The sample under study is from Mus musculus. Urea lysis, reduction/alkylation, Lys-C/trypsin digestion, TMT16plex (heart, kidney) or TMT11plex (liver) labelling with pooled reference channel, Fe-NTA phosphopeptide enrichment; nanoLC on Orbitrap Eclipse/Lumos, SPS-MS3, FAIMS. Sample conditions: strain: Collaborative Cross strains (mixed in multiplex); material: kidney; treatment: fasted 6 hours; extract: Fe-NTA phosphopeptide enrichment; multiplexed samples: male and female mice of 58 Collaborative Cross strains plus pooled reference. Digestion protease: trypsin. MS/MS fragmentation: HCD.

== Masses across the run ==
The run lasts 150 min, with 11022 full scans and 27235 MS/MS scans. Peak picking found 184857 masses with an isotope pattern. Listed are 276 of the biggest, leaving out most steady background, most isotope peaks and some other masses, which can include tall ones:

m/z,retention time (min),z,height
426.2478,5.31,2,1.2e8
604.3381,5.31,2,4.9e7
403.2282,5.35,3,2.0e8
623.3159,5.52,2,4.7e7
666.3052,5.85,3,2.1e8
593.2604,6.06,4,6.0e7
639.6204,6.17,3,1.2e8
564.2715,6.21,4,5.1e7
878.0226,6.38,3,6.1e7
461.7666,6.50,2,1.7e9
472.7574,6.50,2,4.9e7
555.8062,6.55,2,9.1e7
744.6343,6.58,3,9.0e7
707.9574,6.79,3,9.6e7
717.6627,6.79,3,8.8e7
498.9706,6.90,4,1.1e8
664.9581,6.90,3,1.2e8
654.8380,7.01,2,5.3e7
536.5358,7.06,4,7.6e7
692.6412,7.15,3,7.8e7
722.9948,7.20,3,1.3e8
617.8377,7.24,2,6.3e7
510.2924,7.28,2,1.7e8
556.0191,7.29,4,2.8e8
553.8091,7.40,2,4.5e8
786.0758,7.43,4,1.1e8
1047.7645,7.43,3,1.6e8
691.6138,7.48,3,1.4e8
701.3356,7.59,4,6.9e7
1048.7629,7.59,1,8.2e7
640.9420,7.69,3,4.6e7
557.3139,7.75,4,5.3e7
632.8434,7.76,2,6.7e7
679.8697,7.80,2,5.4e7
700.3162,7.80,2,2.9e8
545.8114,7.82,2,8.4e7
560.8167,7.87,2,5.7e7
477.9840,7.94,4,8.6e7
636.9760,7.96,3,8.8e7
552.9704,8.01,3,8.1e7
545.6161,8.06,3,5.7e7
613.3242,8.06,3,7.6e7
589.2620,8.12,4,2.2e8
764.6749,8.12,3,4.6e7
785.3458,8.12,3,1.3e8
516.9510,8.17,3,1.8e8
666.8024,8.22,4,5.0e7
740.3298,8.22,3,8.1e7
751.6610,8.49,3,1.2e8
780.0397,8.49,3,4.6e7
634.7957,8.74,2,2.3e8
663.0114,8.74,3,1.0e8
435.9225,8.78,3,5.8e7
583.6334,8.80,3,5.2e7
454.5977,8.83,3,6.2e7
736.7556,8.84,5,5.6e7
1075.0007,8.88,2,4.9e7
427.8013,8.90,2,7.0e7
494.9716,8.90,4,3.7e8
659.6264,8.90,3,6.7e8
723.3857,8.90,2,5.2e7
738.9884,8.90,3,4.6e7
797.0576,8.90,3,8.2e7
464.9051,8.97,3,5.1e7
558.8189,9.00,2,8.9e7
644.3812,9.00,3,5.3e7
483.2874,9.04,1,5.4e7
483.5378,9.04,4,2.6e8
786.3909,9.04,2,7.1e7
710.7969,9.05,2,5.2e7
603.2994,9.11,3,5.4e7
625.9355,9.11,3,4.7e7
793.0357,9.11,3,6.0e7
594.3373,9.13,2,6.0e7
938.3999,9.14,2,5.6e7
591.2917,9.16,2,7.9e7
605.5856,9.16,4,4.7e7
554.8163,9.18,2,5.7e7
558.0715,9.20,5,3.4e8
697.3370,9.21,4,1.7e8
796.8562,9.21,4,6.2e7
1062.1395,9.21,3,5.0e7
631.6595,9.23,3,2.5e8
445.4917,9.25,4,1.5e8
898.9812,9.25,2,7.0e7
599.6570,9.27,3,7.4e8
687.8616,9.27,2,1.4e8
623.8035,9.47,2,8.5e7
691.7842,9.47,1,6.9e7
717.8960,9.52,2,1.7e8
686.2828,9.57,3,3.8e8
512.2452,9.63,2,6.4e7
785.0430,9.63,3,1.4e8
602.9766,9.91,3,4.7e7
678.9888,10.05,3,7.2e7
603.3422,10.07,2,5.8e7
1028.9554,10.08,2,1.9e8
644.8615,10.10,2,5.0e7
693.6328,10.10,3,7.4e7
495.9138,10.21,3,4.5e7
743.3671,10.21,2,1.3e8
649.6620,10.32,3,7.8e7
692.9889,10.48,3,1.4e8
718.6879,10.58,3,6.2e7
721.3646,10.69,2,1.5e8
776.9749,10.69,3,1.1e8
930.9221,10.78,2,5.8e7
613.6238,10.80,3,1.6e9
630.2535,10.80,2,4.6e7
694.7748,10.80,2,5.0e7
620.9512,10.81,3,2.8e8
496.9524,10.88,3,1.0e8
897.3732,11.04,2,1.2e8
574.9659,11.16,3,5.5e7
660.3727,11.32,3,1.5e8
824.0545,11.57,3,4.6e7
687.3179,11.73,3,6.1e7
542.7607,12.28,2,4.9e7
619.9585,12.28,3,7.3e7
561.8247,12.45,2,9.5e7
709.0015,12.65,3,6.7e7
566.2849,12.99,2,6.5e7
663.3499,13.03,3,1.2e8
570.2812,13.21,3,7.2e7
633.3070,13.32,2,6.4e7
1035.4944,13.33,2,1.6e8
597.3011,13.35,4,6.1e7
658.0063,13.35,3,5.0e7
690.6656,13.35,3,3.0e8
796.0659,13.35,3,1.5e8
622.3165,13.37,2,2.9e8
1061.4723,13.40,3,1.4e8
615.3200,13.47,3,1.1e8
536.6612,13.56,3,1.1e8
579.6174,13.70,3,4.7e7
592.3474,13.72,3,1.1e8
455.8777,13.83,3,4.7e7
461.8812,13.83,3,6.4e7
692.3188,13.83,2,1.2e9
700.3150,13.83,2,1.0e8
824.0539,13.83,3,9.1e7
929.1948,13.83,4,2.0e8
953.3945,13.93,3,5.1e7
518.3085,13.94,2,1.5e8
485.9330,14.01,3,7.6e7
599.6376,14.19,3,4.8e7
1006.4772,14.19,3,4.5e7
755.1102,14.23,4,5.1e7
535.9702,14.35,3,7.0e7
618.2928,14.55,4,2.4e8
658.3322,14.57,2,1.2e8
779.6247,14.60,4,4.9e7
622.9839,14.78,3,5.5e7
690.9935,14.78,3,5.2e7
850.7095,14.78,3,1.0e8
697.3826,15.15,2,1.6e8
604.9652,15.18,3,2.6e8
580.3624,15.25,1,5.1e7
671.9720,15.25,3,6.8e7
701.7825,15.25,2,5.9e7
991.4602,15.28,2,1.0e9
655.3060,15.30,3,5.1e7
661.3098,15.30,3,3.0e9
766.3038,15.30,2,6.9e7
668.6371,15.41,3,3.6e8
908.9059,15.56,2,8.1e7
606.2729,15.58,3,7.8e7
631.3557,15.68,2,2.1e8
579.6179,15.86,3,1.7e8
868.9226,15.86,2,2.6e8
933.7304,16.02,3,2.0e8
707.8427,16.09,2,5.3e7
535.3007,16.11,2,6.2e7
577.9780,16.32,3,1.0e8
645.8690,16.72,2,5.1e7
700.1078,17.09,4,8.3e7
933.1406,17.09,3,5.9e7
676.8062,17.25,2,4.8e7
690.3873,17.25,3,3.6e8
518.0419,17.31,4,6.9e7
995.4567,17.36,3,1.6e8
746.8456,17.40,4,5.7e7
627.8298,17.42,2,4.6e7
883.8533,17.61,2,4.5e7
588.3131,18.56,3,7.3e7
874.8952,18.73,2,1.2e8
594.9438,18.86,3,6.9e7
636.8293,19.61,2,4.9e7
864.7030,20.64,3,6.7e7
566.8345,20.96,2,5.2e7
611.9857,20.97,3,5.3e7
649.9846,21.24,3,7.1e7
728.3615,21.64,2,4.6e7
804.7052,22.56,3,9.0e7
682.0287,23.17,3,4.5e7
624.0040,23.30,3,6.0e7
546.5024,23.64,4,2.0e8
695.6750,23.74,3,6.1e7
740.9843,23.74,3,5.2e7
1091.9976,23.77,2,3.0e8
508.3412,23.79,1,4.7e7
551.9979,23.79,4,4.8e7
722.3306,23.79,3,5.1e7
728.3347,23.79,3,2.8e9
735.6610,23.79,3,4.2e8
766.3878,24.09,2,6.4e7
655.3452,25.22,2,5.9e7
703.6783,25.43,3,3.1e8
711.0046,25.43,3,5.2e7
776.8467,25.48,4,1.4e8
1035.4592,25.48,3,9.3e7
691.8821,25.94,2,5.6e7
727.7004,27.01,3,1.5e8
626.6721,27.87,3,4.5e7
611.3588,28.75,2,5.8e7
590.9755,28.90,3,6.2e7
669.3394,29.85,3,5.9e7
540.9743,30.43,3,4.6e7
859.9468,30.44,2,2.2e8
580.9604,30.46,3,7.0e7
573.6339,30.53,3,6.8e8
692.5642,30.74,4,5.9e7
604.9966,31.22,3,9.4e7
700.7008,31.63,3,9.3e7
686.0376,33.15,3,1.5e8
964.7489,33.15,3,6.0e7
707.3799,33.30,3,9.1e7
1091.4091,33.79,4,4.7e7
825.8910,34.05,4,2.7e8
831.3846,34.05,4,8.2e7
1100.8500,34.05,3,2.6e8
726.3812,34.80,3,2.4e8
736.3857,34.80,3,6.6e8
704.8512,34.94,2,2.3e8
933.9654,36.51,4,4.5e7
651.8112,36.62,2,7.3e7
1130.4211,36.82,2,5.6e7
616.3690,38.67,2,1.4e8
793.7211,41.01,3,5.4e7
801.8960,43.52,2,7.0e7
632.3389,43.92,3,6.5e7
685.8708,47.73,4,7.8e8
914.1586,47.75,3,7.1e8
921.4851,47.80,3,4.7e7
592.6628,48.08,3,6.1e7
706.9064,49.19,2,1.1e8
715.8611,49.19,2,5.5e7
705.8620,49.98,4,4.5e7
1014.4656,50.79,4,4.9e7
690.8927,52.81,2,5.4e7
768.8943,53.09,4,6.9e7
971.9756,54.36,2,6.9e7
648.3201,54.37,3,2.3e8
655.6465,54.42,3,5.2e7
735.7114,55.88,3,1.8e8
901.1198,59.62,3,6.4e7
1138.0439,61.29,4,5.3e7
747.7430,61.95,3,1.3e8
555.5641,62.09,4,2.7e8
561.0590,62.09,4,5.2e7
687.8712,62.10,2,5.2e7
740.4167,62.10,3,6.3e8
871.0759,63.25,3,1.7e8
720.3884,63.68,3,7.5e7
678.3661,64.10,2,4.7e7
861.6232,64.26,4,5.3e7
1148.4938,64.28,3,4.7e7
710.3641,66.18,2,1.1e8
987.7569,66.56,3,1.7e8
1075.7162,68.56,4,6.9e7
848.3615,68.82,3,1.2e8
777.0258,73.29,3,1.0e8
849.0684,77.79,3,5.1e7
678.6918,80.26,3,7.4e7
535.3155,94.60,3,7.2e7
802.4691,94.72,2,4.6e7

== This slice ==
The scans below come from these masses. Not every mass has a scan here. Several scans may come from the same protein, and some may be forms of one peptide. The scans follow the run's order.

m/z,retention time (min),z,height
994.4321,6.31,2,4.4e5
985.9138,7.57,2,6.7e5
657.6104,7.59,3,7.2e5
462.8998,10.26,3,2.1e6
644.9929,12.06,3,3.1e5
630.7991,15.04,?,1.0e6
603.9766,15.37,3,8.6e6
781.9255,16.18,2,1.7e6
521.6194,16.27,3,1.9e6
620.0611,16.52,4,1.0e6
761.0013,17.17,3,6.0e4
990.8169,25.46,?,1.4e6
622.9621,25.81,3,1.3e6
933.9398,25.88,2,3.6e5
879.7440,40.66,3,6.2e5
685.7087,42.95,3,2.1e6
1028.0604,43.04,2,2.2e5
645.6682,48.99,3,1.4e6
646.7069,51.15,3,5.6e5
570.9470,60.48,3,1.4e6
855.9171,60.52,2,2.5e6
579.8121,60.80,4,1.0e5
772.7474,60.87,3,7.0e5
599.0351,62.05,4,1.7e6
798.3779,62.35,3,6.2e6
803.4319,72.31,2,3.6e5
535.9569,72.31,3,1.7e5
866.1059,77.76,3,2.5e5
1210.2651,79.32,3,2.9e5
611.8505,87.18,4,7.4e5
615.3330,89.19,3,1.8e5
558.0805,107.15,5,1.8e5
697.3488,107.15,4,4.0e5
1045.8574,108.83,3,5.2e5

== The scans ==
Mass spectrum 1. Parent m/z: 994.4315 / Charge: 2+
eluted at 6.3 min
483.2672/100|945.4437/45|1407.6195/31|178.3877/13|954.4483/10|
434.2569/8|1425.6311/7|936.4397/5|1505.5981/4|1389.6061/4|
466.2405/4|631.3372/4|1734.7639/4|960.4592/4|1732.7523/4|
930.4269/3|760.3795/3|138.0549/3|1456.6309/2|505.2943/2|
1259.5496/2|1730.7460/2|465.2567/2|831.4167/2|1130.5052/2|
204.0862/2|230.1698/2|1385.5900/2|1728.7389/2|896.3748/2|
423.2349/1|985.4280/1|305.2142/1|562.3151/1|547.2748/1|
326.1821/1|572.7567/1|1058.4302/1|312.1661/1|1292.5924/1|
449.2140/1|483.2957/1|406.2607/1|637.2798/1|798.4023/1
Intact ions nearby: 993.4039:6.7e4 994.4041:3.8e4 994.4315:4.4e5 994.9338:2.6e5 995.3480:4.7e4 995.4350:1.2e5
Fragment matches:
483.2672	y5
930.4269	y10
1130.5052	y12
1259.5496	y13
434.2569	b1
505.2943	b2
562.3151	b3
1058.4302	b7
1505.5981	b12
312.1661	y3-17
466.2405	y5-17
1385.5900	y15-98
1456.6309	y16-98
631.3372	b4-98
760.3795	b5-98
831.4167	b6-98
960.4592	b7-98
1292.5924	b11-98
1407.6195	b12-98
406.2607	a1
945.4437	parent-98(2+)
985.4280	parent-18(2+)
305.2142	whole tag
Call: [TMTpro]-EAGS[Phospho]EAESSSADPGPGR
ID confidence: 99%
Close rivals: none
Source protein: Ribosomal RNA processing protein 1 homolog A (Rrp1, P56183)

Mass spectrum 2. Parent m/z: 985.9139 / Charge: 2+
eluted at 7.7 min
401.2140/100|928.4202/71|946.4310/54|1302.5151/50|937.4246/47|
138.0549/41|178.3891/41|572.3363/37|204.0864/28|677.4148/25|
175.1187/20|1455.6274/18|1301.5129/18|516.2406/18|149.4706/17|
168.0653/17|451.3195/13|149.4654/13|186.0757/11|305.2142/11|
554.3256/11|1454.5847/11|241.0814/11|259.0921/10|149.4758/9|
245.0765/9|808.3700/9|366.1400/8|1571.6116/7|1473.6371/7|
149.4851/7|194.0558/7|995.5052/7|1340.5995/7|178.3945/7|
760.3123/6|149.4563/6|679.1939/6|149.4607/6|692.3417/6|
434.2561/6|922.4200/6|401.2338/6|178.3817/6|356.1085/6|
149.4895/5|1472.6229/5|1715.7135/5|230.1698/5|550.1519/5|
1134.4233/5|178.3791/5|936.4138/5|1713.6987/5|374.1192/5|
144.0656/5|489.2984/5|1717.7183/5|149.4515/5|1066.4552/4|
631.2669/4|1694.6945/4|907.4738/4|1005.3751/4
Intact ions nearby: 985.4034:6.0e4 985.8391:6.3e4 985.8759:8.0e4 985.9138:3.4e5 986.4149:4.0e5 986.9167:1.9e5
Fragment matches:
175.1187	y1
401.2140	y3
516.2406	y4
631.2669	y5
760.3123	y6
1301.5129	y11
489.2984	b2
572.3363	b3-98
1472.6229	b11-98
356.1085	internal EED-18
374.1192	internal EED
305.2142	whole tag
1473.6371	b11-98+i
Call: [TMTpro]-PST[Phospho]PAEEDEDDPER
ID confidence: 98%
Close rivals: none
Source protein: Histone-lysine N-methyltransferase SETD1A (Setd1a, E9PYH6)

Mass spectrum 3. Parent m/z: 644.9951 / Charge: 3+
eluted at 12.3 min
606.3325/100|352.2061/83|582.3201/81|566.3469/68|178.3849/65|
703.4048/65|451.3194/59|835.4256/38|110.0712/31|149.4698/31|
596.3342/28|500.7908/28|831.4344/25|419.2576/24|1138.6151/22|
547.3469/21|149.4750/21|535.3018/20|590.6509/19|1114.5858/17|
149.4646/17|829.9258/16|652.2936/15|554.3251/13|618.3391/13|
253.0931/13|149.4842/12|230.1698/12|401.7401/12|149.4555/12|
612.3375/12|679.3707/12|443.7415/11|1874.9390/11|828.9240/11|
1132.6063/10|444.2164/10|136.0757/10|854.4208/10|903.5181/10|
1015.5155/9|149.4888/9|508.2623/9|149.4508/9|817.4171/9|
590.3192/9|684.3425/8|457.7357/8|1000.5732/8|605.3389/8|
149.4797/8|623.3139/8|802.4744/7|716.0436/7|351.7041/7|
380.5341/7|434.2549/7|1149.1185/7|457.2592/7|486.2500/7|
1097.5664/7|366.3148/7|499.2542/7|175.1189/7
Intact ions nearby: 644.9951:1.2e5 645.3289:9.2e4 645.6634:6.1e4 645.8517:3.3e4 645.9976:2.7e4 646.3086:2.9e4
Fragment matches:
451.3194	y1
566.3469	y2
703.4048	y3
352.2061	y3(2+)
802.4744	y4
401.7401	y4(2+)
903.5181	y5
1000.5732	y6
500.7908	y6(2+)
419.2576	b1
582.3201	b2
679.3707	b3
535.3018	y7-98(2+)
835.4256	b5-98
554.3251	a2
612.3375	parent-98(3+)
253.0931	internal HD
110.0712	imm. H
136.0757	imm. Y
Call: [TMTpro]-NYPSS[Phospho]PTVHDK[TMTpro]
ID confidence: 95%
Close rivals: none
Source protein: Pleckstrin homology domain-containing family A member 6 (Plekha6, Q7TQG1)

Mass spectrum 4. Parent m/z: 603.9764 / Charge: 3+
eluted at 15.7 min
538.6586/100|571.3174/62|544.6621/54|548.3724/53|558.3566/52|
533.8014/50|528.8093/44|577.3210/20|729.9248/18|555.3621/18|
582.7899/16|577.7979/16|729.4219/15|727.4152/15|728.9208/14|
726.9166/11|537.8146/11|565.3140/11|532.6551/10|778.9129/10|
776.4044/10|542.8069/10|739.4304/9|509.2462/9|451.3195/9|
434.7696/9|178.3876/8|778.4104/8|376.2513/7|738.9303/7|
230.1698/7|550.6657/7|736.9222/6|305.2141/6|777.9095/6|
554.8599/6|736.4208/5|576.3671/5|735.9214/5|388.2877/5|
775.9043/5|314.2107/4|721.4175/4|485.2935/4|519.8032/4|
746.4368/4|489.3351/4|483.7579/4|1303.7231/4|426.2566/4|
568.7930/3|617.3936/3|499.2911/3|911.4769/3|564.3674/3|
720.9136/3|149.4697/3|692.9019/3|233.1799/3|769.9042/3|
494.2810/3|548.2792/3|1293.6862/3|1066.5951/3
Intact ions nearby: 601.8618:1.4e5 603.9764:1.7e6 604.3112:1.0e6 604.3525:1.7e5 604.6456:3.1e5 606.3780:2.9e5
Fragment matches:
451.3195	y1
548.3724	y2
577.7979	y7(2+)
376.2513	b1
489.3351	b2
483.7579	b6(2+)
548.2792	b7(2+)
617.3936	y3-98
746.4368	y4-98
528.8093	y7-98(2+)
568.7930	y7-18(2+)
558.3566	b3-98
434.7696	b6-98(2+)
499.2911	b7-98(2+)
582.7899	b8-98(2+)
571.3174	parent-98(3+)
305.2141	whole tag
Call: [TMTpro]-ALS[Phospho]PGRES[Phospho]PK[TMTpro]
ID confidence: 99%
Close rivals: none
Source protein: T-box transcription factor TBX2 (Tbx2, Q60707)

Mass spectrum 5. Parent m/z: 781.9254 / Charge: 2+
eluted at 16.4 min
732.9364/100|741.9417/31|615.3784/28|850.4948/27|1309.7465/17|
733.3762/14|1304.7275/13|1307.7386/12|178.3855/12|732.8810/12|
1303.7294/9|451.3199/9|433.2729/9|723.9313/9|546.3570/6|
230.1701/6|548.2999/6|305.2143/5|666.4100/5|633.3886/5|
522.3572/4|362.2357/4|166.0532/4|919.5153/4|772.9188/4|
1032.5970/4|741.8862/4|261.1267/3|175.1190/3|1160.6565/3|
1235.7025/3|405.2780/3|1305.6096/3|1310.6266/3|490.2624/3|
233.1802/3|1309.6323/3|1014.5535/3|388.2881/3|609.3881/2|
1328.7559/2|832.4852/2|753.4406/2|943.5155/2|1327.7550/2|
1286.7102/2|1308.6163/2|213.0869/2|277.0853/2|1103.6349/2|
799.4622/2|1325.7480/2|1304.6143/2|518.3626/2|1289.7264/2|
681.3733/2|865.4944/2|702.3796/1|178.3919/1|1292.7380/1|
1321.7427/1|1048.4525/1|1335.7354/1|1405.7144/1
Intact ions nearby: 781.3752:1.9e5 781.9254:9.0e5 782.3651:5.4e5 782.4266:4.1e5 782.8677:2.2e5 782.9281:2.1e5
Fragment matches:
451.3199	y1
522.3572	y2
609.3881	y3
666.4100	y4
753.4406	y5
850.4948	y6
362.2357	b1
433.2729	b2
546.3570	b3
832.4852	y6-18
919.5153	y7-98
1032.5970	y8-98
1103.6349	y9-98
615.3784	b4-98
799.4622	b6-98
943.5155	b8-98
1014.5535	b9-98
405.2780	a2
518.3626	a3
732.9364	parent-98(2+)
772.9188	parent-18(2+)
305.2143	whole tag
Call: [TMTpro]-GALS[Phospho]PSGSAK[TMTpro]
ID confidence: 99%
Close rivals: none
Source protein: T-box transcription factor TBX2 (Tbx2, Q60707)

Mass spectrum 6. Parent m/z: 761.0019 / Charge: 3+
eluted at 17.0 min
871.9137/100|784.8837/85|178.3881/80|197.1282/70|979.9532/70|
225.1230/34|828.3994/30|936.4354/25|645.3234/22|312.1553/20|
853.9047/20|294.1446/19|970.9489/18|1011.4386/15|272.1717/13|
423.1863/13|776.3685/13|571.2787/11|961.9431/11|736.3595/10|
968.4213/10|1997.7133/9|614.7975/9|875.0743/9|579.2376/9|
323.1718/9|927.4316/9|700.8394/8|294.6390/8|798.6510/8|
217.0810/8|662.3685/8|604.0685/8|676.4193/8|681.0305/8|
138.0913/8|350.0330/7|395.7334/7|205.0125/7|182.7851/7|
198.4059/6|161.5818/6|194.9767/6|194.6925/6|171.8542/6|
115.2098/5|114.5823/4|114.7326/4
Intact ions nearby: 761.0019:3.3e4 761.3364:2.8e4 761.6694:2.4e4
Fragment matches:
272.1717	y2
645.3234	y5
571.2787	y10(2+)
614.7975	y11(2+)
700.8394	y13(2+)
736.3595	y14(2+)
784.8837	y15(2+)
828.3994	y16(2+)
871.9137	y17(2+)
936.4354	y18(2+)
979.9532	y19(2+)
1011.4386	y9-17
776.3685	y15-17(2+)
927.4316	y18-18(2+)
970.9489	y19-18(2+)
225.1230	b2-98
312.1553	b3-98
217.0810	internal SE
Call: [Acetyl]-S[Phospho]ISESSPAATSLPNGDC[Carbamidomethyl]GRPR
ID confidence: 70%
Close rivals: [Acetyl]-SIS[Phospho]ESSPAATSLPNGDC[Carbamidomethyl]GRPR (30%)
Source protein: Adenylosuccinate synthetase isozyme 2 (Adss2, P46664)

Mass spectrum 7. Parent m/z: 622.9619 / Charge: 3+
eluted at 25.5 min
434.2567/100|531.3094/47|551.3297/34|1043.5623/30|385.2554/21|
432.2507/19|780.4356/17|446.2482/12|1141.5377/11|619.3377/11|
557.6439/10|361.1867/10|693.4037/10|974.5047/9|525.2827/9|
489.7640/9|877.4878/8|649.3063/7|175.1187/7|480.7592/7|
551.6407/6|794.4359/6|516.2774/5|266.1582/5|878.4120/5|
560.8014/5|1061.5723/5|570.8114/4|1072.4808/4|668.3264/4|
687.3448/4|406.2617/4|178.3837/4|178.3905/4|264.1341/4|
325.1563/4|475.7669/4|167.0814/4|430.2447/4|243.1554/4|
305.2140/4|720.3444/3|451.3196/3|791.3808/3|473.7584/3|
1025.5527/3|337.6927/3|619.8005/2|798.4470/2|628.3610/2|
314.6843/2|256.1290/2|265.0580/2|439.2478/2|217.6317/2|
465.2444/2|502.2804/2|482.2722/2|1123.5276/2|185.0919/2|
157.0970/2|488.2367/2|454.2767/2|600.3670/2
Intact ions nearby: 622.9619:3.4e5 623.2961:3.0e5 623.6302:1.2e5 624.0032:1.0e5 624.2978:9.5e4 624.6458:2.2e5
Fragment matches:
175.1187	y1
385.2554	y3
649.3063	y5
325.1563	y5(2+)
720.3444	y6
791.3808	y7
878.4120	y8
488.2367	y9(2+)
434.2567	b1
531.3094	b2
628.3610	b3
454.2767	y4-98
551.3297	y5-98
693.4037	y7-98
780.4356	y8-98
877.4878	y9-98
439.2478	y9-98(2+)
1141.5377	y11-98
619.8005	y12-98(2+)
668.3264	y13-98(2+)
794.4359	b5-98
406.2617	a1
600.3670	a3
157.0970	internal PS-28
167.0814	internal PS-18
185.0919	internal PS
256.1290	internal PSA
265.0580	internal PS[Phospho]
305.2140	whole tag
Call: [TMTpro]-EPPPS[Phospho]PSAAPS[Phospho]PLR
ID confidence: 99%
Close rivals: none
Source protein: T-box transcription factor TBX2 (Tbx2, Q60707)

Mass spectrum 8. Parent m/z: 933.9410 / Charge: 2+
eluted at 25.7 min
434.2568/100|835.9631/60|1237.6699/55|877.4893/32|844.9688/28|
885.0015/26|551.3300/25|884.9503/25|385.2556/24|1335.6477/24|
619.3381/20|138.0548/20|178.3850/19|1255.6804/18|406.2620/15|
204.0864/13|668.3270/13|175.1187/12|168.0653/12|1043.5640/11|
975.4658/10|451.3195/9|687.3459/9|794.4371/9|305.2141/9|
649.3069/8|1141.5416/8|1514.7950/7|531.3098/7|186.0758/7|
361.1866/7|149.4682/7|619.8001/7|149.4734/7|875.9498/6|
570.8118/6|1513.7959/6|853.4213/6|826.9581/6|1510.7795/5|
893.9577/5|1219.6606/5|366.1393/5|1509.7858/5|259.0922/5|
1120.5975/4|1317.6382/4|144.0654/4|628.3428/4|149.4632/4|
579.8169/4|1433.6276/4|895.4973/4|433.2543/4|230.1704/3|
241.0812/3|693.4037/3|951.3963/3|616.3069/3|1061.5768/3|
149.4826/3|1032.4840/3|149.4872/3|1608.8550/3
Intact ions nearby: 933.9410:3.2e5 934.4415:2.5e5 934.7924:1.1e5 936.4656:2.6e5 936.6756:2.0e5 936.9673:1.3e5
The same neutral mass as scan 7, at another charge and at about the same time. The peaks in common include that scan's b1, b2, y1, y3 and y5.
Fragment matches:
175.1187	y1
385.2556	y3
649.3069	y5
975.4658	y9
1433.6276	y13
434.2568	b1
531.3098	b2
551.3300	y5-98
693.4037	y7-98
877.4893	y9-98
1141.5416	y11-98
619.8001	y12-98(2+)
1335.6477	y13-98
668.3270	y13-98(2+)
794.4371	b5-98
1120.5975	b9-98
406.2620	a1
884.9503	parent-98(2+)
305.2141	whole tag
Call: [TMTpro]-EPPPS[Phospho]PSAAPS[Phospho]PLR
ID confidence: 99%
Close rivals: none
Source protein: T-box transcription factor TBX2 (Tbx2, Q60707)

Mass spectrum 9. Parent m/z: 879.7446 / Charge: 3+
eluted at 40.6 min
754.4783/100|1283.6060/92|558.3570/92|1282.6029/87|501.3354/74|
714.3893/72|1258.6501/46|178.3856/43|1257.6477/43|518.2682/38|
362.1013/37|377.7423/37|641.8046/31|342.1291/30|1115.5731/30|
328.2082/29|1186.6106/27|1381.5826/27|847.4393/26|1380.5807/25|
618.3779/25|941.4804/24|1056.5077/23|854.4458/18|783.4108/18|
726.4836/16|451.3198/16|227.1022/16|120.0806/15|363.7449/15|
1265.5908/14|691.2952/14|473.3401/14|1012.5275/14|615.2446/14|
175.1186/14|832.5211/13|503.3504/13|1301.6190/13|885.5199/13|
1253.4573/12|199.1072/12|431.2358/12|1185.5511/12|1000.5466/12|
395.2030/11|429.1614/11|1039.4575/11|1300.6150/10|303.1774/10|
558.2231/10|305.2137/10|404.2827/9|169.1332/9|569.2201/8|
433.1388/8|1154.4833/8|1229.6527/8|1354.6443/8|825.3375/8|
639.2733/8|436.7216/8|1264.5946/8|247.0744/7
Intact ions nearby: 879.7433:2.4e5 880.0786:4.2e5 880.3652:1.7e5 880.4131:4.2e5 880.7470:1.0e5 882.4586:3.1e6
Fragment matches:
175.1186	y1
303.1774	y2
431.2358	y3
518.2682	y4
714.3893	y6
1039.4575	y9
1154.4833	y10
1380.5807	y12
501.3354	b2
558.3570	b3
754.4783	b5
885.5199	b6
1000.5466	b7
1115.5731	b8
1186.6106	b9
1257.6477	b10
783.4108	y7-98
854.4458	y8-98
941.4804	y9-98
1056.5077	y10-98
1185.5511	y11-98
1282.6029	y12-98
641.8046	y12-98(2+)
473.3401	a2
726.4836	a5
1229.6527	a10
199.1072	internal PE-28
227.1022	internal PE
247.0744	internal MD
342.1291	internal PED
362.1013	internal MDD
429.1614	internal PEDS
433.1388	internal MDDA
558.2231	internal PVMDD
305.2137	whole tag
1258.6501	b10+i
1283.6060	y12-98+i
1381.5826	y12+i
Call: [TMTpro]-PVGPVMDDAAPEDSAS[Phospho]PVSQQR
ID confidence: 99%
Close rivals: none
Source protein: TP53-binding protein 1 (Tp53bp1, P70399)

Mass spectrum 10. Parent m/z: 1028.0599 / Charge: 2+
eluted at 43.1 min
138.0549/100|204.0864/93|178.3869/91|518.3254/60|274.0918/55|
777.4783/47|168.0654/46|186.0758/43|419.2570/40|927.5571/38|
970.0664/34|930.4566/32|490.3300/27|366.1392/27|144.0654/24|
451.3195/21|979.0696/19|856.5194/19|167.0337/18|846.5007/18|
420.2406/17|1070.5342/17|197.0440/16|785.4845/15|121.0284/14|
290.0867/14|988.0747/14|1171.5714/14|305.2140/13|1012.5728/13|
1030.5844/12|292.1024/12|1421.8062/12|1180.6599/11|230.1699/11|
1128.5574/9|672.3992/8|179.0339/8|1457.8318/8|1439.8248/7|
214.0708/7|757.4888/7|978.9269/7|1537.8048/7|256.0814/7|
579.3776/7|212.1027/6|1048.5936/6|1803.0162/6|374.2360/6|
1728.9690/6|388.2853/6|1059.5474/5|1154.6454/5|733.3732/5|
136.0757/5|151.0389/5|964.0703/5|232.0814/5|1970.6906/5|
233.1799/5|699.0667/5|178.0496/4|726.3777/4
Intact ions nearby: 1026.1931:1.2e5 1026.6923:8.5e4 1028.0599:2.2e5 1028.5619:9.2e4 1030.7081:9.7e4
Fragment matches:
451.3195	y1
579.3776	y2
777.4783	y4
1128.5574	y7
1537.8048	y12
419.2570	b1
518.3254	b2
672.3992	b4
785.4845	b5
856.5194	b6
927.5571	b7
846.5007	y5-98
1030.5844	y7-98
1439.8248	y12-98
1180.6599	b10-98
490.3300	a2
757.4888	a5
979.0696	parent-98(2+)
305.2140	whole tag
Call: [TMTpro]-NVPGLAAPSS[Phospho]PTQK[TMTpro]
ID confidence: 95%
Close rivals: none
Source protein: Serine/threonine-protein phosphatase 6 regulatory subunit 2 (Ppp6r2, Q8R3Q2)

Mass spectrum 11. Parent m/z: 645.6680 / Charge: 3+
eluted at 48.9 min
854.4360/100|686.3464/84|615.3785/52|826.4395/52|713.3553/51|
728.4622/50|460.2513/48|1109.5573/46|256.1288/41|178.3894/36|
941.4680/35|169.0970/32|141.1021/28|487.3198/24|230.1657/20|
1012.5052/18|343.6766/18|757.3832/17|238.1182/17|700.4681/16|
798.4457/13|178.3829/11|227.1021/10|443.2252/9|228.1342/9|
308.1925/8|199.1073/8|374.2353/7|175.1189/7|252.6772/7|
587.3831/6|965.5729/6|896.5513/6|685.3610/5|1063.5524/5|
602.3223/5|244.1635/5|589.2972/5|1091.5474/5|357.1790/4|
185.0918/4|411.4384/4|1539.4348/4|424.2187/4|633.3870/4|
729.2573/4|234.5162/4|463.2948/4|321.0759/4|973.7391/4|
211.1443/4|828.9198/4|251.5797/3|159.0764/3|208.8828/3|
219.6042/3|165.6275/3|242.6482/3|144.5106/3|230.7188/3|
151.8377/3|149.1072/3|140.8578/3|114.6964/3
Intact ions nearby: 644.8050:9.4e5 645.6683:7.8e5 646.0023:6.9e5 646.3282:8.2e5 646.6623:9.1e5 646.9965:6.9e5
Fragment matches:
175.1189	y1
460.2513	y4
589.2972	y5
686.3464	y6
343.6766	y6(2+)
757.3832	y7
854.4360	y8
941.4680	y9
1012.5052	y10
1109.5573	y11
713.3553	b3
826.4395	b4
443.2252	y4-17
1091.5474	y11-18
487.3198	b2-98
615.3785	b3-98
728.4622	b4-98
896.5513	b6-98
1063.5524	b7-18
685.3610	a3
798.4457	a4
141.1021	internal PA-28
159.0764	internal AS
169.0970	internal PA
185.0918	internal SP
199.1073	internal PE-28
211.1443	internal LP
227.1021	internal PE
238.1182	internal PAS-18
256.1288	internal PAS
424.2187	internal PASPA
Call: [TMTpro]-S[Phospho]LQLPASPAPEPSTR
ID confidence: 99%
Close rivals: none
Source protein: Pleckstrin homology domain-containing family A member 6 (Plekha6, Q7TQG1)

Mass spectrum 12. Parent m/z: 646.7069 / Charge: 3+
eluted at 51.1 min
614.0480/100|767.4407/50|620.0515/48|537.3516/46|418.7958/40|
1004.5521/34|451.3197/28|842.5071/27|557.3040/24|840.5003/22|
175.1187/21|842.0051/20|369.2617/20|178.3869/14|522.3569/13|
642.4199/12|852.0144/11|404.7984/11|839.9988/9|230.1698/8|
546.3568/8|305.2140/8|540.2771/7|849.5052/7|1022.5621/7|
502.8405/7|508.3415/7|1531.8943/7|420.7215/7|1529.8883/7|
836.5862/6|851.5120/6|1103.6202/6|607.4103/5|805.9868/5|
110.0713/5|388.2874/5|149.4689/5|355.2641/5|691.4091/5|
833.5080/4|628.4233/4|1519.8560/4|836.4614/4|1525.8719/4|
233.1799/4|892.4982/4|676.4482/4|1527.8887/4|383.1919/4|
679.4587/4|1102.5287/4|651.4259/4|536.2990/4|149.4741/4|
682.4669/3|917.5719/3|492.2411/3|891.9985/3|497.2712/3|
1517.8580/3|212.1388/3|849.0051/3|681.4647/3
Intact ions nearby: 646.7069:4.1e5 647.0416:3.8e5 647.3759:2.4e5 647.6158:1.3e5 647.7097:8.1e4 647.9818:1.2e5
Fragment matches:
175.1187	y1
557.3040	y5
767.4407	y7
1102.5287	y10
369.2617	b1(2+)
836.5862	b2
418.7958	b2(2+)
502.8405	b4(2+)
691.4091	b7(2+)
540.2771	y5-17
836.4614	y8-98
1004.5521	y10-98
1103.6202	y11-98
537.3516	b5-98(2+)
642.4199	b7-98(2+)
833.5080	b11-98(2+)
614.0480	parent-98(3+)
383.1919	internal PGLD
305.2140	whole tag
Call: [TMTpro]-K[TMTpro]VPAS[Phospho]PLPGLDR
ID confidence: 99%
Close rivals: none
Source protein: Serine/threonine-protein kinase MARK2 (Mark2, Q05512)

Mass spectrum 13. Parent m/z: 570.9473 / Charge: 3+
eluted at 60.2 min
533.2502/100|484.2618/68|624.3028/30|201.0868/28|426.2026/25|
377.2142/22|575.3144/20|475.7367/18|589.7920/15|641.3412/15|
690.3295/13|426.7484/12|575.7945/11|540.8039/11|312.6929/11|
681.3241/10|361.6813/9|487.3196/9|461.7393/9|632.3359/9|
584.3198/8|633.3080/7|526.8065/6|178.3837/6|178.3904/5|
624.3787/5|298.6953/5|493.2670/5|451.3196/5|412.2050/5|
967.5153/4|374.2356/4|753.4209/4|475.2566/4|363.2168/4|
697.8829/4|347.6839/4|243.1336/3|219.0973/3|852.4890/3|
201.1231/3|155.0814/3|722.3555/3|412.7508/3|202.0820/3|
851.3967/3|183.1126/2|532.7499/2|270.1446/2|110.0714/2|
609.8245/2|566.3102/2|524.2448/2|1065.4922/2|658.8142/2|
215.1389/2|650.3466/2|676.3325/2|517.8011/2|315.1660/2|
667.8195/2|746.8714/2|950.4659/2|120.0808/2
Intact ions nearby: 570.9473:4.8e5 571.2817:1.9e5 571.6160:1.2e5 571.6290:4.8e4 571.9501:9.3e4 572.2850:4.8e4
Fragment matches:
219.0973	y2
722.3555	b3
361.6813	b3(2+)
851.3967	b4
426.2026	b4(2+)
950.4659	b5
475.7367	b5(2+)
1065.4922	b6
589.7920	b7(2+)
633.3080	b8(2+)
690.3295	b9(2+)
746.8714	b10(2+)
201.0868	y2-18
487.3196	b2-98
624.3787	b3-98
312.6929	b3-98(2+)
753.4209	b4-98
377.2142	b4-98(2+)
852.4890	b5-98
426.7484	b5-98(2+)
967.5153	b6-98
484.2618	b6-98(2+)
524.2448	b6-18(2+)
540.8039	b7-98(2+)
584.3198	b8-98(2+)
624.3028	b8-18(2+)
641.3412	b9-98(2+)
681.3241	b9-18(2+)
697.8829	b10-98(2+)
183.1126	internal IS-18
201.1231	internal IS
202.0820	internal SN
215.1389	internal LE-28
243.1336	internal LE
315.1660	internal ISN
110.0714	imm. H
Call: [TMTpro]-S[Phospho]IHEVDISNLEA
ID confidence: 99%
Close rivals: none
Source protein: Pleckstrin homology domain-containing family A member 6 (Plekha6, Q7TQG1)

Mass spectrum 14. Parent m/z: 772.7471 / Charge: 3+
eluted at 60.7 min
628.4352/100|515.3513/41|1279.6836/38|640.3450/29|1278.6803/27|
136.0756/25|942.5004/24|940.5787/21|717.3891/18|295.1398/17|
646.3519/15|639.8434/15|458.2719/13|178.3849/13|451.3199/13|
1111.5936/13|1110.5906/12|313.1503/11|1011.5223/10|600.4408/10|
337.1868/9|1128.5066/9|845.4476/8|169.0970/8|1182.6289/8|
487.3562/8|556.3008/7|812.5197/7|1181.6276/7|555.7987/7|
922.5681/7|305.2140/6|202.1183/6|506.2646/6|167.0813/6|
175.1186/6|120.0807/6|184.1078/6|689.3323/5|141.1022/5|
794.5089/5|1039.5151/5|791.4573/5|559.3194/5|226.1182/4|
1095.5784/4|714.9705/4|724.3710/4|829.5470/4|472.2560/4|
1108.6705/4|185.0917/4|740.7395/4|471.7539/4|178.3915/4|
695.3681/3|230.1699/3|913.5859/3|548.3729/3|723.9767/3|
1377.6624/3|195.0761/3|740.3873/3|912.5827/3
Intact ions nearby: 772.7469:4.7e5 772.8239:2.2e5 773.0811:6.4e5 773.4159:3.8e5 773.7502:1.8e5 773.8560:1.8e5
Fragment matches:
175.1186	y1
458.2719	y4
559.3194	y5
646.3519	y6
717.3891	y7
845.4476	y8
942.5004	y9
471.7539	y9(2+)
515.3513	b2
628.4352	b3
812.5197	b5
940.5787	b6
1108.6705	b8
1011.5223	y10-98
506.2646	y10-98(2+)
1110.5906	y11-98
555.7987	y11-98(2+)
1181.6276	y12-98
1278.6803	y13-98
639.8434	y13-98(2+)
794.5089	b5-18
922.5681	b6-18
487.3562	a2
600.4408	a3
912.5827	a6
141.1022	internal PA-28
167.0813	internal PS-18
169.0970	internal PA
185.0917	internal PS
226.1182	internal QP
295.1398	internal PSQ-18
313.1503	internal PSQ
305.2140	whole tag
472.2560	y9(2+)+i
556.3008	y11-98(2+)+i
913.5859	a6+i
1111.5936	y11-98+i
1182.6289	y12-98+i
1279.6836	y13-98+i
Call: [TMTpro]-PLLPSQPAVS[Phospho]PQASTPVSR
ID confidence: 99%
Close rivals: none
Source protein: TP53-binding protein 1 (Tp53bp1, P70399)

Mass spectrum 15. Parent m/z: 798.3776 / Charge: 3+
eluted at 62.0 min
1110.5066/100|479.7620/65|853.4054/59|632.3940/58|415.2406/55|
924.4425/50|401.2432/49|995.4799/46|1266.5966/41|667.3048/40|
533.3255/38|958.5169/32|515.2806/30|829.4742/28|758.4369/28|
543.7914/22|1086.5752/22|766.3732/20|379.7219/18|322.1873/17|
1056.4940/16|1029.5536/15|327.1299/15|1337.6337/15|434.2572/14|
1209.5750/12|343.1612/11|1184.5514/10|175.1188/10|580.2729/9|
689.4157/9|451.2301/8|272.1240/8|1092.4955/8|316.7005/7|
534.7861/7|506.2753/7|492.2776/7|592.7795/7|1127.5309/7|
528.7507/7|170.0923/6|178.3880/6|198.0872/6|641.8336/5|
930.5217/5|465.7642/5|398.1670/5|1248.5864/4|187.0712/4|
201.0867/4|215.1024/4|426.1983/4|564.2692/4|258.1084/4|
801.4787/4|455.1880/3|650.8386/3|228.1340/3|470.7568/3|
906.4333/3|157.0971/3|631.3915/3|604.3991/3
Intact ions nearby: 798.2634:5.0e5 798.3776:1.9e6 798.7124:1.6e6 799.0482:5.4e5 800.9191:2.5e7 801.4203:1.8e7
Fragment matches:
175.1188	y1
322.1873	y2
451.2301	y3
580.2729	y4
667.3048	y5
766.3732	y6
853.4054	y7
924.4425	y8
995.4799	y9
1110.5066	y10
1209.5750	y11
1266.5966	y12
1337.6337	y13
434.2572	b1
533.3255	b2
632.3940	b3
689.4157	b4
1056.4940	b7
1127.5309	b8
1184.5514	b9
906.4333	y8-18
1092.4955	y10-18
1248.5864	y12-18
758.4369	b5-98
829.4742	b6-98
958.5169	b7-98
1029.5536	b8-98
1086.5752	b9-98
604.3991	a3
157.0971	internal VG
187.0712	internal DA
201.0867	internal AE
215.1024	internal VD
228.1340	internal AGV
258.1084	internal EAG
272.1240	internal AEA
343.1612	internal AGVD
Call: [TMTpro]-EVVGS[Phospho]AEAGVDAASVSEEFR
ID confidence: 99%
Close rivals: none
Source protein: Ovalbumin (SERPINB14, P01012, Gallus gallus), a common contaminant

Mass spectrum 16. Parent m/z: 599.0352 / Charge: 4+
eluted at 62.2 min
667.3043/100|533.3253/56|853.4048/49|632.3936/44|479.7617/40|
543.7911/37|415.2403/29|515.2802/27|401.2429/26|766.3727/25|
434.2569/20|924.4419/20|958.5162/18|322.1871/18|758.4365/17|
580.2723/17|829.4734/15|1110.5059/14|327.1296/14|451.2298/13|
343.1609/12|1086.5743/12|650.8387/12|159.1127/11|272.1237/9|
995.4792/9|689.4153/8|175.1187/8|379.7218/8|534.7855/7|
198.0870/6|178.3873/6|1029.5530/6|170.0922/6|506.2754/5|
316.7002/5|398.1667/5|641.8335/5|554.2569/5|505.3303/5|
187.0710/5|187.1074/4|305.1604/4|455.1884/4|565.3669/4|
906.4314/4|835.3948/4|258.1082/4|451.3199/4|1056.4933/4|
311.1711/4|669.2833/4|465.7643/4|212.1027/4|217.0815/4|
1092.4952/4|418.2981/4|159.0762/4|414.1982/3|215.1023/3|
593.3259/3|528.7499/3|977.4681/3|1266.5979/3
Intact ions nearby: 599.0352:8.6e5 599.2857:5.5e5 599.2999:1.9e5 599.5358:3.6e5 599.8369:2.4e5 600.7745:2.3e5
The same neutral mass as scan 15, at another charge and at about the same time. Recurring here: scan 15's y4, y5, y6, y7, y8, y9, y10 and y12.
Fragment matches:
175.1187	y1
322.1871	y2
451.2298	y3
580.2723	y4
667.3043	y5
766.3727	y6
853.4048	y7
924.4419	y8
995.4792	y9
1110.5059	y10
1266.5979	y12
434.2569	b1
533.3253	b2
632.3936	b3
689.4153	b4
1056.4933	b7
305.1604	y2-17
835.3948	y7-18
906.4314	y8-18
977.4681	y9-18
1092.4952	y10-18
758.4365	b5-98
829.4734	b6-98
958.5162	b7-98
1029.5530	b8-98
1086.5743	b9-98
505.3303	a2
159.0762	internal AS
159.1127	internal SV-28
187.0710	internal DA
187.1074	internal SV
215.1023	internal VD
217.0815	internal SE
258.1082	internal EAG
272.1237	internal AEA
343.1609	internal AGVD
Call: [TMTpro]-EVVGS[Phospho]AEAGVDAASVSEEFR
ID confidence: 99%
Close rivals: none
Source protein: Ovalbumin (SERPINB14, P01012, Gallus gallus), a common contaminant

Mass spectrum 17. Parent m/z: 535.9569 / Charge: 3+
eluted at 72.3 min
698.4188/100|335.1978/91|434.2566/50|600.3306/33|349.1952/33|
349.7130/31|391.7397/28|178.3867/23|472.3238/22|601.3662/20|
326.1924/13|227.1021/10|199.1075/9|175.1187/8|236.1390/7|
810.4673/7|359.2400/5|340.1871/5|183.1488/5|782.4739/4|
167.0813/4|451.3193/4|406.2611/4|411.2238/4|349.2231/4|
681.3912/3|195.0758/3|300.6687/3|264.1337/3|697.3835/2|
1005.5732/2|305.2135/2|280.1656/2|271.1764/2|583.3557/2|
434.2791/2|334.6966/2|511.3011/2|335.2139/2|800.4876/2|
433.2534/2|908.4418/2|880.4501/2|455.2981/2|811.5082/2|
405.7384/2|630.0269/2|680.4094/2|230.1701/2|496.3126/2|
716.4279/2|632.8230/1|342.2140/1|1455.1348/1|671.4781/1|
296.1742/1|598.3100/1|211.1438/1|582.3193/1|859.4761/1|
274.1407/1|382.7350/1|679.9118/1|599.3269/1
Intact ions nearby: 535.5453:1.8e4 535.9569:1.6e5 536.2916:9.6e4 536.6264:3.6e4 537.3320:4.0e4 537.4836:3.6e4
Fragment matches:
175.1187	y1
359.2400	y3
472.3238	y4
601.3662	y5
698.4188	y6
349.7130	y6(2+)
811.5082	y7
434.2566	b1
908.4418	b5
271.1764	y2-17
342.2140	y3-17
455.2981	y4-17
583.3557	y5-18
680.4094	y6-18
681.3912	y6-17
600.3306	b3-98
697.3835	b4-98
810.4673	b5-98
880.4501	a5
183.1488	internal PL-28
199.1075	internal PE-28
211.1438	internal PL
227.1021	internal PE
340.1871	internal LPE
411.2238	internal PELA
305.2135	whole tag
Call: [TMTpro]-EPS[Phospho]PLPELALR
ID confidence: 99%
Close rivals: none
Source protein: T-box transcription factor TBX2 (Tbx2, Q60707)

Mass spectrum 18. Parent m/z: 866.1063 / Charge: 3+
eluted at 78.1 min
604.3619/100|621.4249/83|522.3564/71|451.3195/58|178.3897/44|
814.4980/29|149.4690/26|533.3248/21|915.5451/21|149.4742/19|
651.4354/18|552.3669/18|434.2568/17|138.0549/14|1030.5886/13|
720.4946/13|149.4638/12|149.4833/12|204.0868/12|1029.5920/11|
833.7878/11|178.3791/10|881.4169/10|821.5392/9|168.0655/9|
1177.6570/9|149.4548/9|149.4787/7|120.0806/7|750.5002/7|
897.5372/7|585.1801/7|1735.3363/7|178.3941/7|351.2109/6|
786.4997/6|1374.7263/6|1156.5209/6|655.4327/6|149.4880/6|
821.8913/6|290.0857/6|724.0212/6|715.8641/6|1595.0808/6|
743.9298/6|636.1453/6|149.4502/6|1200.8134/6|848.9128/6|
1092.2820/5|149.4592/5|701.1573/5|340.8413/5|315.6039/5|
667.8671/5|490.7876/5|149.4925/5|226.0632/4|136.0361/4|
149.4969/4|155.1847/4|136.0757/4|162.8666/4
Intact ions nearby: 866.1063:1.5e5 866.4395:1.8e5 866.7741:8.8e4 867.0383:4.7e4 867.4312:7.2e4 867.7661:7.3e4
Fragment matches:
451.3195	y1
522.3564	y2
621.4249	y3
720.4946	y4
821.5392	y5
434.2568	b1
533.3248	b2
604.3619	b3
814.4980	b5
915.5451	b6
1029.5920	b7
897.5372	b6-18
786.4997	a5
120.0806	imm. F
1030.5886	b7+i
Call: [TMTpro]-EVAPLTNFS[Phospho]DSDDTVVAK[TMTpro]
ID confidence: 50%
Close rivals: [TMTpro]-EVAPLTNFSDS[Phospho]DDTVVAK[TMTpro] (45%)
Source protein: G patch domain-containing protein 2-like (Gpatch2l, Q6PE65)

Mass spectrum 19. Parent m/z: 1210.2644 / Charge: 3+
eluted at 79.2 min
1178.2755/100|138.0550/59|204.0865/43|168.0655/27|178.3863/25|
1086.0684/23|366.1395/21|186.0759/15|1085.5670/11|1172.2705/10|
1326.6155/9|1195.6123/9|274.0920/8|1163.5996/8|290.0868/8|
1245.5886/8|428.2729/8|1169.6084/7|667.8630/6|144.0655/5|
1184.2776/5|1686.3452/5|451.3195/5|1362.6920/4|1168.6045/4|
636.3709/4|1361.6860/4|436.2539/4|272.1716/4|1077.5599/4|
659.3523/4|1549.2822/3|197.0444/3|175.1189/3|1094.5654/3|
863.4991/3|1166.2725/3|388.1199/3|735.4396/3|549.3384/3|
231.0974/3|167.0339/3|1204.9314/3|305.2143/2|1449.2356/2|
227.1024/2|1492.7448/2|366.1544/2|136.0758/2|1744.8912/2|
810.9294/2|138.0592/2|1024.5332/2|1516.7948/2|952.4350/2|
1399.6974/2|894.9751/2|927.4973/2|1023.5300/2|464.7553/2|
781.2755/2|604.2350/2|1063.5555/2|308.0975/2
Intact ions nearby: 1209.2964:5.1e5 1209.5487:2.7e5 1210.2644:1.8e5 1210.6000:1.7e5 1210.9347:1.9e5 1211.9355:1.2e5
Fragment matches:
175.1189	y1
272.1716	y2
428.2729	y3
927.4973	y8
667.8630	y12(2+)
1085.5670	y21(2+)
436.2539	b1
549.3384	b2
636.3709	b3
735.4396	b4
863.4991	b5
1023.5300	b6
1094.5654	b7
1195.6123	b8
659.3523	y12-17(2+)
1168.6045	y23-98(2+)
1361.6860	b10-98
305.2143	whole tag
1024.5332	b6+i
1086.0684	y21(2+)+i
1362.6920	b10-98+i
Call: [TMTpro]-MLSVQC[Carbamidomethyl]ATPS[Phospho]PPTSPASPTPPVNPLSSDRPR
ID confidence: 80%
Close rivals: none
Source protein: Pleckstrin homology domain-containing family A member 6 (Plekha6, Q7TQG1), if the peptide is right

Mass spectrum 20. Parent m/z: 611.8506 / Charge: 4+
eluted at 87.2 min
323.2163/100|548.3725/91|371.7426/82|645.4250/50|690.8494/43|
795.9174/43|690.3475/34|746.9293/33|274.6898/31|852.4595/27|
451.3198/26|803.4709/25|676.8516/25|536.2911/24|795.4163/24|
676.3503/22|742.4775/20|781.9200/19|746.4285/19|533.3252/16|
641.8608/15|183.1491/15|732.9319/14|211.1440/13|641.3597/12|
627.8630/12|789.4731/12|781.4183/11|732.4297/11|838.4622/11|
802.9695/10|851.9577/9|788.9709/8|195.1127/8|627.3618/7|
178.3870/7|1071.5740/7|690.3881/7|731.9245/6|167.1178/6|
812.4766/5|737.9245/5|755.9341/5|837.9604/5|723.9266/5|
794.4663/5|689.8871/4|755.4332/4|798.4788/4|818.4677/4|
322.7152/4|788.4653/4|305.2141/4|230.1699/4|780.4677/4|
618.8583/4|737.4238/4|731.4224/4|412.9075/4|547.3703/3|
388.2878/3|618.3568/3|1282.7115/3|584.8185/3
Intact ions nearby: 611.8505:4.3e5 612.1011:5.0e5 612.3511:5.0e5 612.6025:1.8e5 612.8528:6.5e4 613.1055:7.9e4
Fragment matches:
451.3198	y1
548.3725	y2
274.6898	y2(2+)
645.4250	y3
323.2163	y3(2+)
742.4775	y4
371.7426	y4(2+)
533.3252	b2
818.4677	b4
690.3475	b9(2+)
795.4163	b11(2+)
851.9577	b12(2+)
1071.5740	b7-98
536.2911	b7-98(2+)
584.8185	b8-98(2+)
641.3597	b9-98(2+)
689.8871	b10-98(2+)
746.4285	b11-98(2+)
802.9695	b12-98(2+)
167.1178	internal PP-28
183.1491	internal PI-28
195.1127	internal PP
211.1440	internal PI
305.2141	whole tag
641.8608	b9-98(2+)+i
690.3881	b10-98(2+)+i
690.8494	b9(2+)+i
746.9293	b11-98(2+)+i
795.9174	b11(2+)+i
Call: [TMTpro]-LDERPSS[Phospho]PIPLLPPPK[TMTpro]
ID confidence: 80%
Close rivals: [TMTpro]-LDERPS[Phospho]SPIPLLPPPK[TMTpro] (20%)
Source protein: Histone-lysine N-methyltransferase SETD1A (Setd1a, E9PYH6)

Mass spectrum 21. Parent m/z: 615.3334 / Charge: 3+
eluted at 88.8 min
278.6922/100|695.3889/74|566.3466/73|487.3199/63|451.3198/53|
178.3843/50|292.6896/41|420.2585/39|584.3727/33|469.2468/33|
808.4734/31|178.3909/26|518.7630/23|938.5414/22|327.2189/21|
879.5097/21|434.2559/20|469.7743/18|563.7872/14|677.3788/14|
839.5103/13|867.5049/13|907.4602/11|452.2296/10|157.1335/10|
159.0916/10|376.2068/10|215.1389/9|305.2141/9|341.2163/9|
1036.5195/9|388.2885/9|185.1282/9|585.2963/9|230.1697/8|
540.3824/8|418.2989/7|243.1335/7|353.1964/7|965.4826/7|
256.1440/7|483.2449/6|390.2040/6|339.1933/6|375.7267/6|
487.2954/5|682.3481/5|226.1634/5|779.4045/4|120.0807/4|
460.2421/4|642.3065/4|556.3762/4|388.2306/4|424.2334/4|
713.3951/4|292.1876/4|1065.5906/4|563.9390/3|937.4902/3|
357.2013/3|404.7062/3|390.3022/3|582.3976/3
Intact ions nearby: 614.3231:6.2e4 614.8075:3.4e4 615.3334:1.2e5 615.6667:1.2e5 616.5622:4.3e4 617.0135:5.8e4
Fragment matches:
451.3198	y1
226.1634	y1(2+)
566.3466	y2
695.3889	y3
808.4734	y4
879.5097	y5
1065.5906	y6
418.2989	b1
585.2963	b2
682.3481	b3
779.4045	b4
965.4826	b5
1036.5195	b6
677.3788	y3-18
339.1933	y3-18(2+)
487.3199	b2-98
584.3727	b3-98
867.5049	b5-98
938.5414	b6-98
390.3022	a1
937.4902	a5
157.1335	internal AL-28
185.1282	internal AL
215.1389	internal LE-28
243.1335	internal LE
452.2296	internal PPWA
159.0916	imm. W
305.2141	whole tag
Call: [TMTpro]-IS[Phospho]PPWALEDK[TMTpro]
ID confidence: 99%
Close rivals: none
Source protein: Pleckstrin homology domain-containing family A member 6 (Plekha6, Q7TQG1)

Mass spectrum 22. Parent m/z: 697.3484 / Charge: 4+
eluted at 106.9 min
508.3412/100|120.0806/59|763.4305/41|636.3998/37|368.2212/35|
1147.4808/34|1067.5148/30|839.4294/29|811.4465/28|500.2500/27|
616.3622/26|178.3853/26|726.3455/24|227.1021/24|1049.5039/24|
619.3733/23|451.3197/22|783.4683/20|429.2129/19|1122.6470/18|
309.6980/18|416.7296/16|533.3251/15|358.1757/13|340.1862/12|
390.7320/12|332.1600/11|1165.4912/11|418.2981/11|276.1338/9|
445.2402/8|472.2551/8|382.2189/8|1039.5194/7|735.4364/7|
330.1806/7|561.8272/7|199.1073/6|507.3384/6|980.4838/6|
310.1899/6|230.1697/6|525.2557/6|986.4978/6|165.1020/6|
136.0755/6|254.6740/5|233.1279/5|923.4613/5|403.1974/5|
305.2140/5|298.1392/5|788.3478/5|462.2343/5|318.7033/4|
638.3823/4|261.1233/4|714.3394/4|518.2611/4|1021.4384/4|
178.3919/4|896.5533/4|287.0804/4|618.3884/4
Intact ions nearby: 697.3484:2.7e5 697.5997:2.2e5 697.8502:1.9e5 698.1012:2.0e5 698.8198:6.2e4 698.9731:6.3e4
Fragment matches:
451.3197	y1
508.3412	y2
254.6740	y2(2+)
636.3998	y3
318.7033	y3(2+)
783.4683	y4
896.5533	y5
1122.6470	y7
561.8272	y7(2+)
811.4465	y12(2+)
418.2981	b1
533.3251	b2
714.3394	b3
1021.4384	b5
1165.4912	b7
618.3884	y3-18
619.3733	y3-17
310.1899	y3-17(2+)
616.3622	b3-98
763.4305	b4-98
923.4613	b5-98
980.4838	b6-98
1067.5148	b7-98
1147.4808	b7-18
199.1073	internal PE-28
227.1021	internal PE
233.1279	internal PY-28
261.1233	internal PY
276.1338	internal FQ
298.1392	internal APE
332.1600	internal PYA
340.1862	internal PEL
358.1757	internal PPY
403.1974	internal PYAA
429.2129	internal PPYA
500.2500	internal PPYAA
518.2611	internal ELFQ
120.0806	imm. F
136.0755	imm. Y
305.2140	whole tag
Call: [TMTpro]-LDT[Phospho]FC[Carbamidomethyl]GSPPYAAPELFQGK[TMTpro]
ID confidence: 99%
Close rivals: none
Source protein: Serine/threonine-protein kinase MARK2 (Mark2, Q05512) (or a close relative)

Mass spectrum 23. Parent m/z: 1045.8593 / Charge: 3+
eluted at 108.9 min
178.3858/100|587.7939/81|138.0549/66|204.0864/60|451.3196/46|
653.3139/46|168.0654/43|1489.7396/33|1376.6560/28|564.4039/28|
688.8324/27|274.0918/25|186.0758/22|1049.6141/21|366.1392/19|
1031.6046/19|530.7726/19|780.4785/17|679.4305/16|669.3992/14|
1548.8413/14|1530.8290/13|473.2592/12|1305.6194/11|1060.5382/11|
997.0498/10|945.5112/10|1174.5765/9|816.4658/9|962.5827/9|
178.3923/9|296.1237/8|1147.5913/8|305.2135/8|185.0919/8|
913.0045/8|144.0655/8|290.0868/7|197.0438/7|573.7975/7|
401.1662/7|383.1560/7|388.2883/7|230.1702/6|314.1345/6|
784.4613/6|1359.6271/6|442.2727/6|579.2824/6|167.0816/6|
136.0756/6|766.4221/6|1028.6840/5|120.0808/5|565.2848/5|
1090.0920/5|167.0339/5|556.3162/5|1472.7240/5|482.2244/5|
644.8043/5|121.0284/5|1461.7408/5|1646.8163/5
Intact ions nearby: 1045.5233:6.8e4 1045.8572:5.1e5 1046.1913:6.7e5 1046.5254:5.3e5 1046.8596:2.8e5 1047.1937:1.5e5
Fragment matches:
451.3196	y1
564.4039	y2
679.4305	y3
780.4785	y4
1147.5913	y7
1646.8163	y12
442.2727	b1
556.3162	b2
669.3992	b3
816.4658	b4
945.5112	b5
473.2592	b5(2+)
1060.5382	b6
530.7726	b6(2+)
1174.5765	b7
587.7939	b7(2+)
1305.6194	b8
653.3139	b8(2+)
1376.6560	b9
688.8324	b9(2+)
1489.7396	b10
962.5827	y6-18
1049.6141	y7-98
1548.8413	y12-98
579.2824	b7-17(2+)
644.8043	b8-17(2+)
1359.6271	b9-17
1472.7240	b10-17
1461.7408	a10
167.0816	internal PS-18
185.0919	internal PS
296.1237	internal PSE-18
314.1345	internal PSE
401.1662	internal PSES
120.0808	imm. F
305.2135	whole tag
Call: [TMTpro]-HNLFEDNMALPSESVS[Phospho]SLTDLK[TMTpro]
ID confidence: 95%
Close rivals: none
Source protein: Protein Niban 1 (Niban1, Q3UW53)

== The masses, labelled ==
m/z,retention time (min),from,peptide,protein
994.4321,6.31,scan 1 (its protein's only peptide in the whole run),[TMTpro]-EAGS[Phospho]EAESSSADPGPGR,Rrp1 (rests on one peptide)
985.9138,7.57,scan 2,[TMTpro]-PST[Phospho]PAEEDEDDPER,Setd1a
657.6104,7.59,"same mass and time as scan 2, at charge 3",[TMTpro]-PST[Phospho]PAEEDEDDPER,Setd1a
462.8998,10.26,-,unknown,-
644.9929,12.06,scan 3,[TMTpro]-NYPSS[Phospho]PTVHDK[TMTpro],Plekha6
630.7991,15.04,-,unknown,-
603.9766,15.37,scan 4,[TMTpro]-ALS[Phospho]PGRES[Phospho]PK[TMTpro],Tbx2
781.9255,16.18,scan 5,[TMTpro]-GALS[Phospho]PSGSAK[TMTpro],Tbx2
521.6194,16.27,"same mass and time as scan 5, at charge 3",[TMTpro]-GALS[Phospho]PSGSAK[TMTpro],Tbx2
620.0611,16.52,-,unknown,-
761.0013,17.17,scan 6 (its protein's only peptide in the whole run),[Acetyl]-S[Phospho]ISESSPAATSLPNGDC[Carbamidomethyl]GRPR (site uncertain),Adss2 (rests on one peptide)
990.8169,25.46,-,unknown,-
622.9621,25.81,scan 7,[TMTpro]-EPPPS[Phospho]PSAAPS[Phospho]PLR,Tbx2
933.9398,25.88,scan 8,[TMTpro]-EPPPS[Phospho]PSAAPS[Phospho]PLR,Tbx2
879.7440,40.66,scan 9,[TMTpro]-PVGPVMDDAAPEDSAS[Phospho]PVSQQR,Tp53bp1
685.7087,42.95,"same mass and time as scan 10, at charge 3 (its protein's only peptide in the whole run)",[TMTpro]-NVPGLAAPSS[Phospho]PTQK[TMTpro],Ppp6r2 (rests on one peptide)
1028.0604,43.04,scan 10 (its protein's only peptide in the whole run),[TMTpro]-NVPGLAAPSS[Phospho]PTQK[TMTpro],Ppp6r2 (rests on one peptide)
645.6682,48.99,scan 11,[TMTpro]-S[Phospho]LQLPASPAPEPSTR,Plekha6
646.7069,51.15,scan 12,[TMTpro]-K[TMTpro]VPAS[Phospho]PLPGLDR,Mark2
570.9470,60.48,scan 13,[TMTpro]-S[Phospho]IHEVDISNLEA,Plekha6
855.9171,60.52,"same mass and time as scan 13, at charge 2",[TMTpro]-S[Phospho]IHEVDISNLEA,Plekha6
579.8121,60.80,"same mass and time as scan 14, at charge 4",[TMTpro]-PLLPSQPAVS[Phospho]PQASTPVSR,Tp53bp1
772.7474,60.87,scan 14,[TMTpro]-PLLPSQPAVS[Phospho]PQASTPVSR,Tp53bp1
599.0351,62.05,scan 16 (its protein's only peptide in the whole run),[TMTpro]-EVVGS[Phospho]AEAGVDAASVSEEFR,"SERPINB14 of Gallus gallus, a contaminant (rests on one peptide)"
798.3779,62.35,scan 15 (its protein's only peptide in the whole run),[TMTpro]-EVVGS[Phospho]AEAGVDAASVSEEFR,"SERPINB14 of Gallus gallus, a contaminant (rests on one peptide)"
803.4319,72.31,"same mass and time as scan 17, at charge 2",[TMTpro]-EPS[Phospho]PLPELALR,Tbx2
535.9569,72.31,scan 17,[TMTpro]-EPS[Phospho]PLPELALR,Tbx2
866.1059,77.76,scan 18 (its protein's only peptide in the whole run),[TMTpro]-EVAPLTNFS[Phospho]DSDDTVVAK[TMTpro] (site uncertain),Gpatch2l (rests on one peptide)
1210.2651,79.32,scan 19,[TMTpro]-MLSVQC[Carbamidomethyl]ATPS[Phospho]PPTSPASPTPPVNPLSSDRPR (uncertain),"Plekha6, if the peptide is right"
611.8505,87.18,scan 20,[TMTpro]-LDERPSS[Phospho]PIPLLPPPK[TMTpro] (site uncertain),Setd1a
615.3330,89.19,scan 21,[TMTpro]-IS[Phospho]PPWALEDK[TMTpro],Plekha6
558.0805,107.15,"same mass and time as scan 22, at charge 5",[TMTpro]-LDT[Phospho]FC[Carbamidomethyl]GSPPYAAPELFQGK[TMTpro],Mark2 (or a close relative)
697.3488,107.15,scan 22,[TMTpro]-LDT[Phospho]FC[Carbamidomethyl]GSPPYAAPELFQGK[TMTpro],Mark2 (or a close relative)
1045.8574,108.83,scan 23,[TMTpro]-HNLFEDNMALPSESVS[Phospho]SLTDLK[TMTpro],Niban1

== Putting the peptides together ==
- Scans 2 and 20: 2 peptides of Histone-lysine N-methyltransferase SETD1A (Setd1a, E9PYH6). These scans cover residues 929-942 and 1154-1169 of its 1716 residues.
- Scans 3, 11, 13 and 21: 4 peptides of Pleckstrin homology domain-containing family A member 6 (Plekha6, Q7TQG1). These scans cover residues 383-392, 526-536, 967-981 and 992-1003 of its 1173 residues. Scan 19 may belong here too.
- Scans 4, 5, 7, 8 and 17: 4 peptides of T-box transcription factor TBX2 (Tbx2, Q60707). These scans cover residues 332-345, 654-664, 672-681 and 702-711 of its 711 residues.
- Scans 9 and 14: 2 peptides of TP53-binding protein 1 (Tp53bp1, P70399). These scans cover residues 420-438 and 1081-1102 of its 1969 residues.
- Scans 12 and 22: 2 peptides of Serine/threonine-protein kinase MARK2 (Mark2, Q05512). These scans cover residues 206-224 and 449-460 of its 776 residues. 1 of the peptides could also come from a close relative.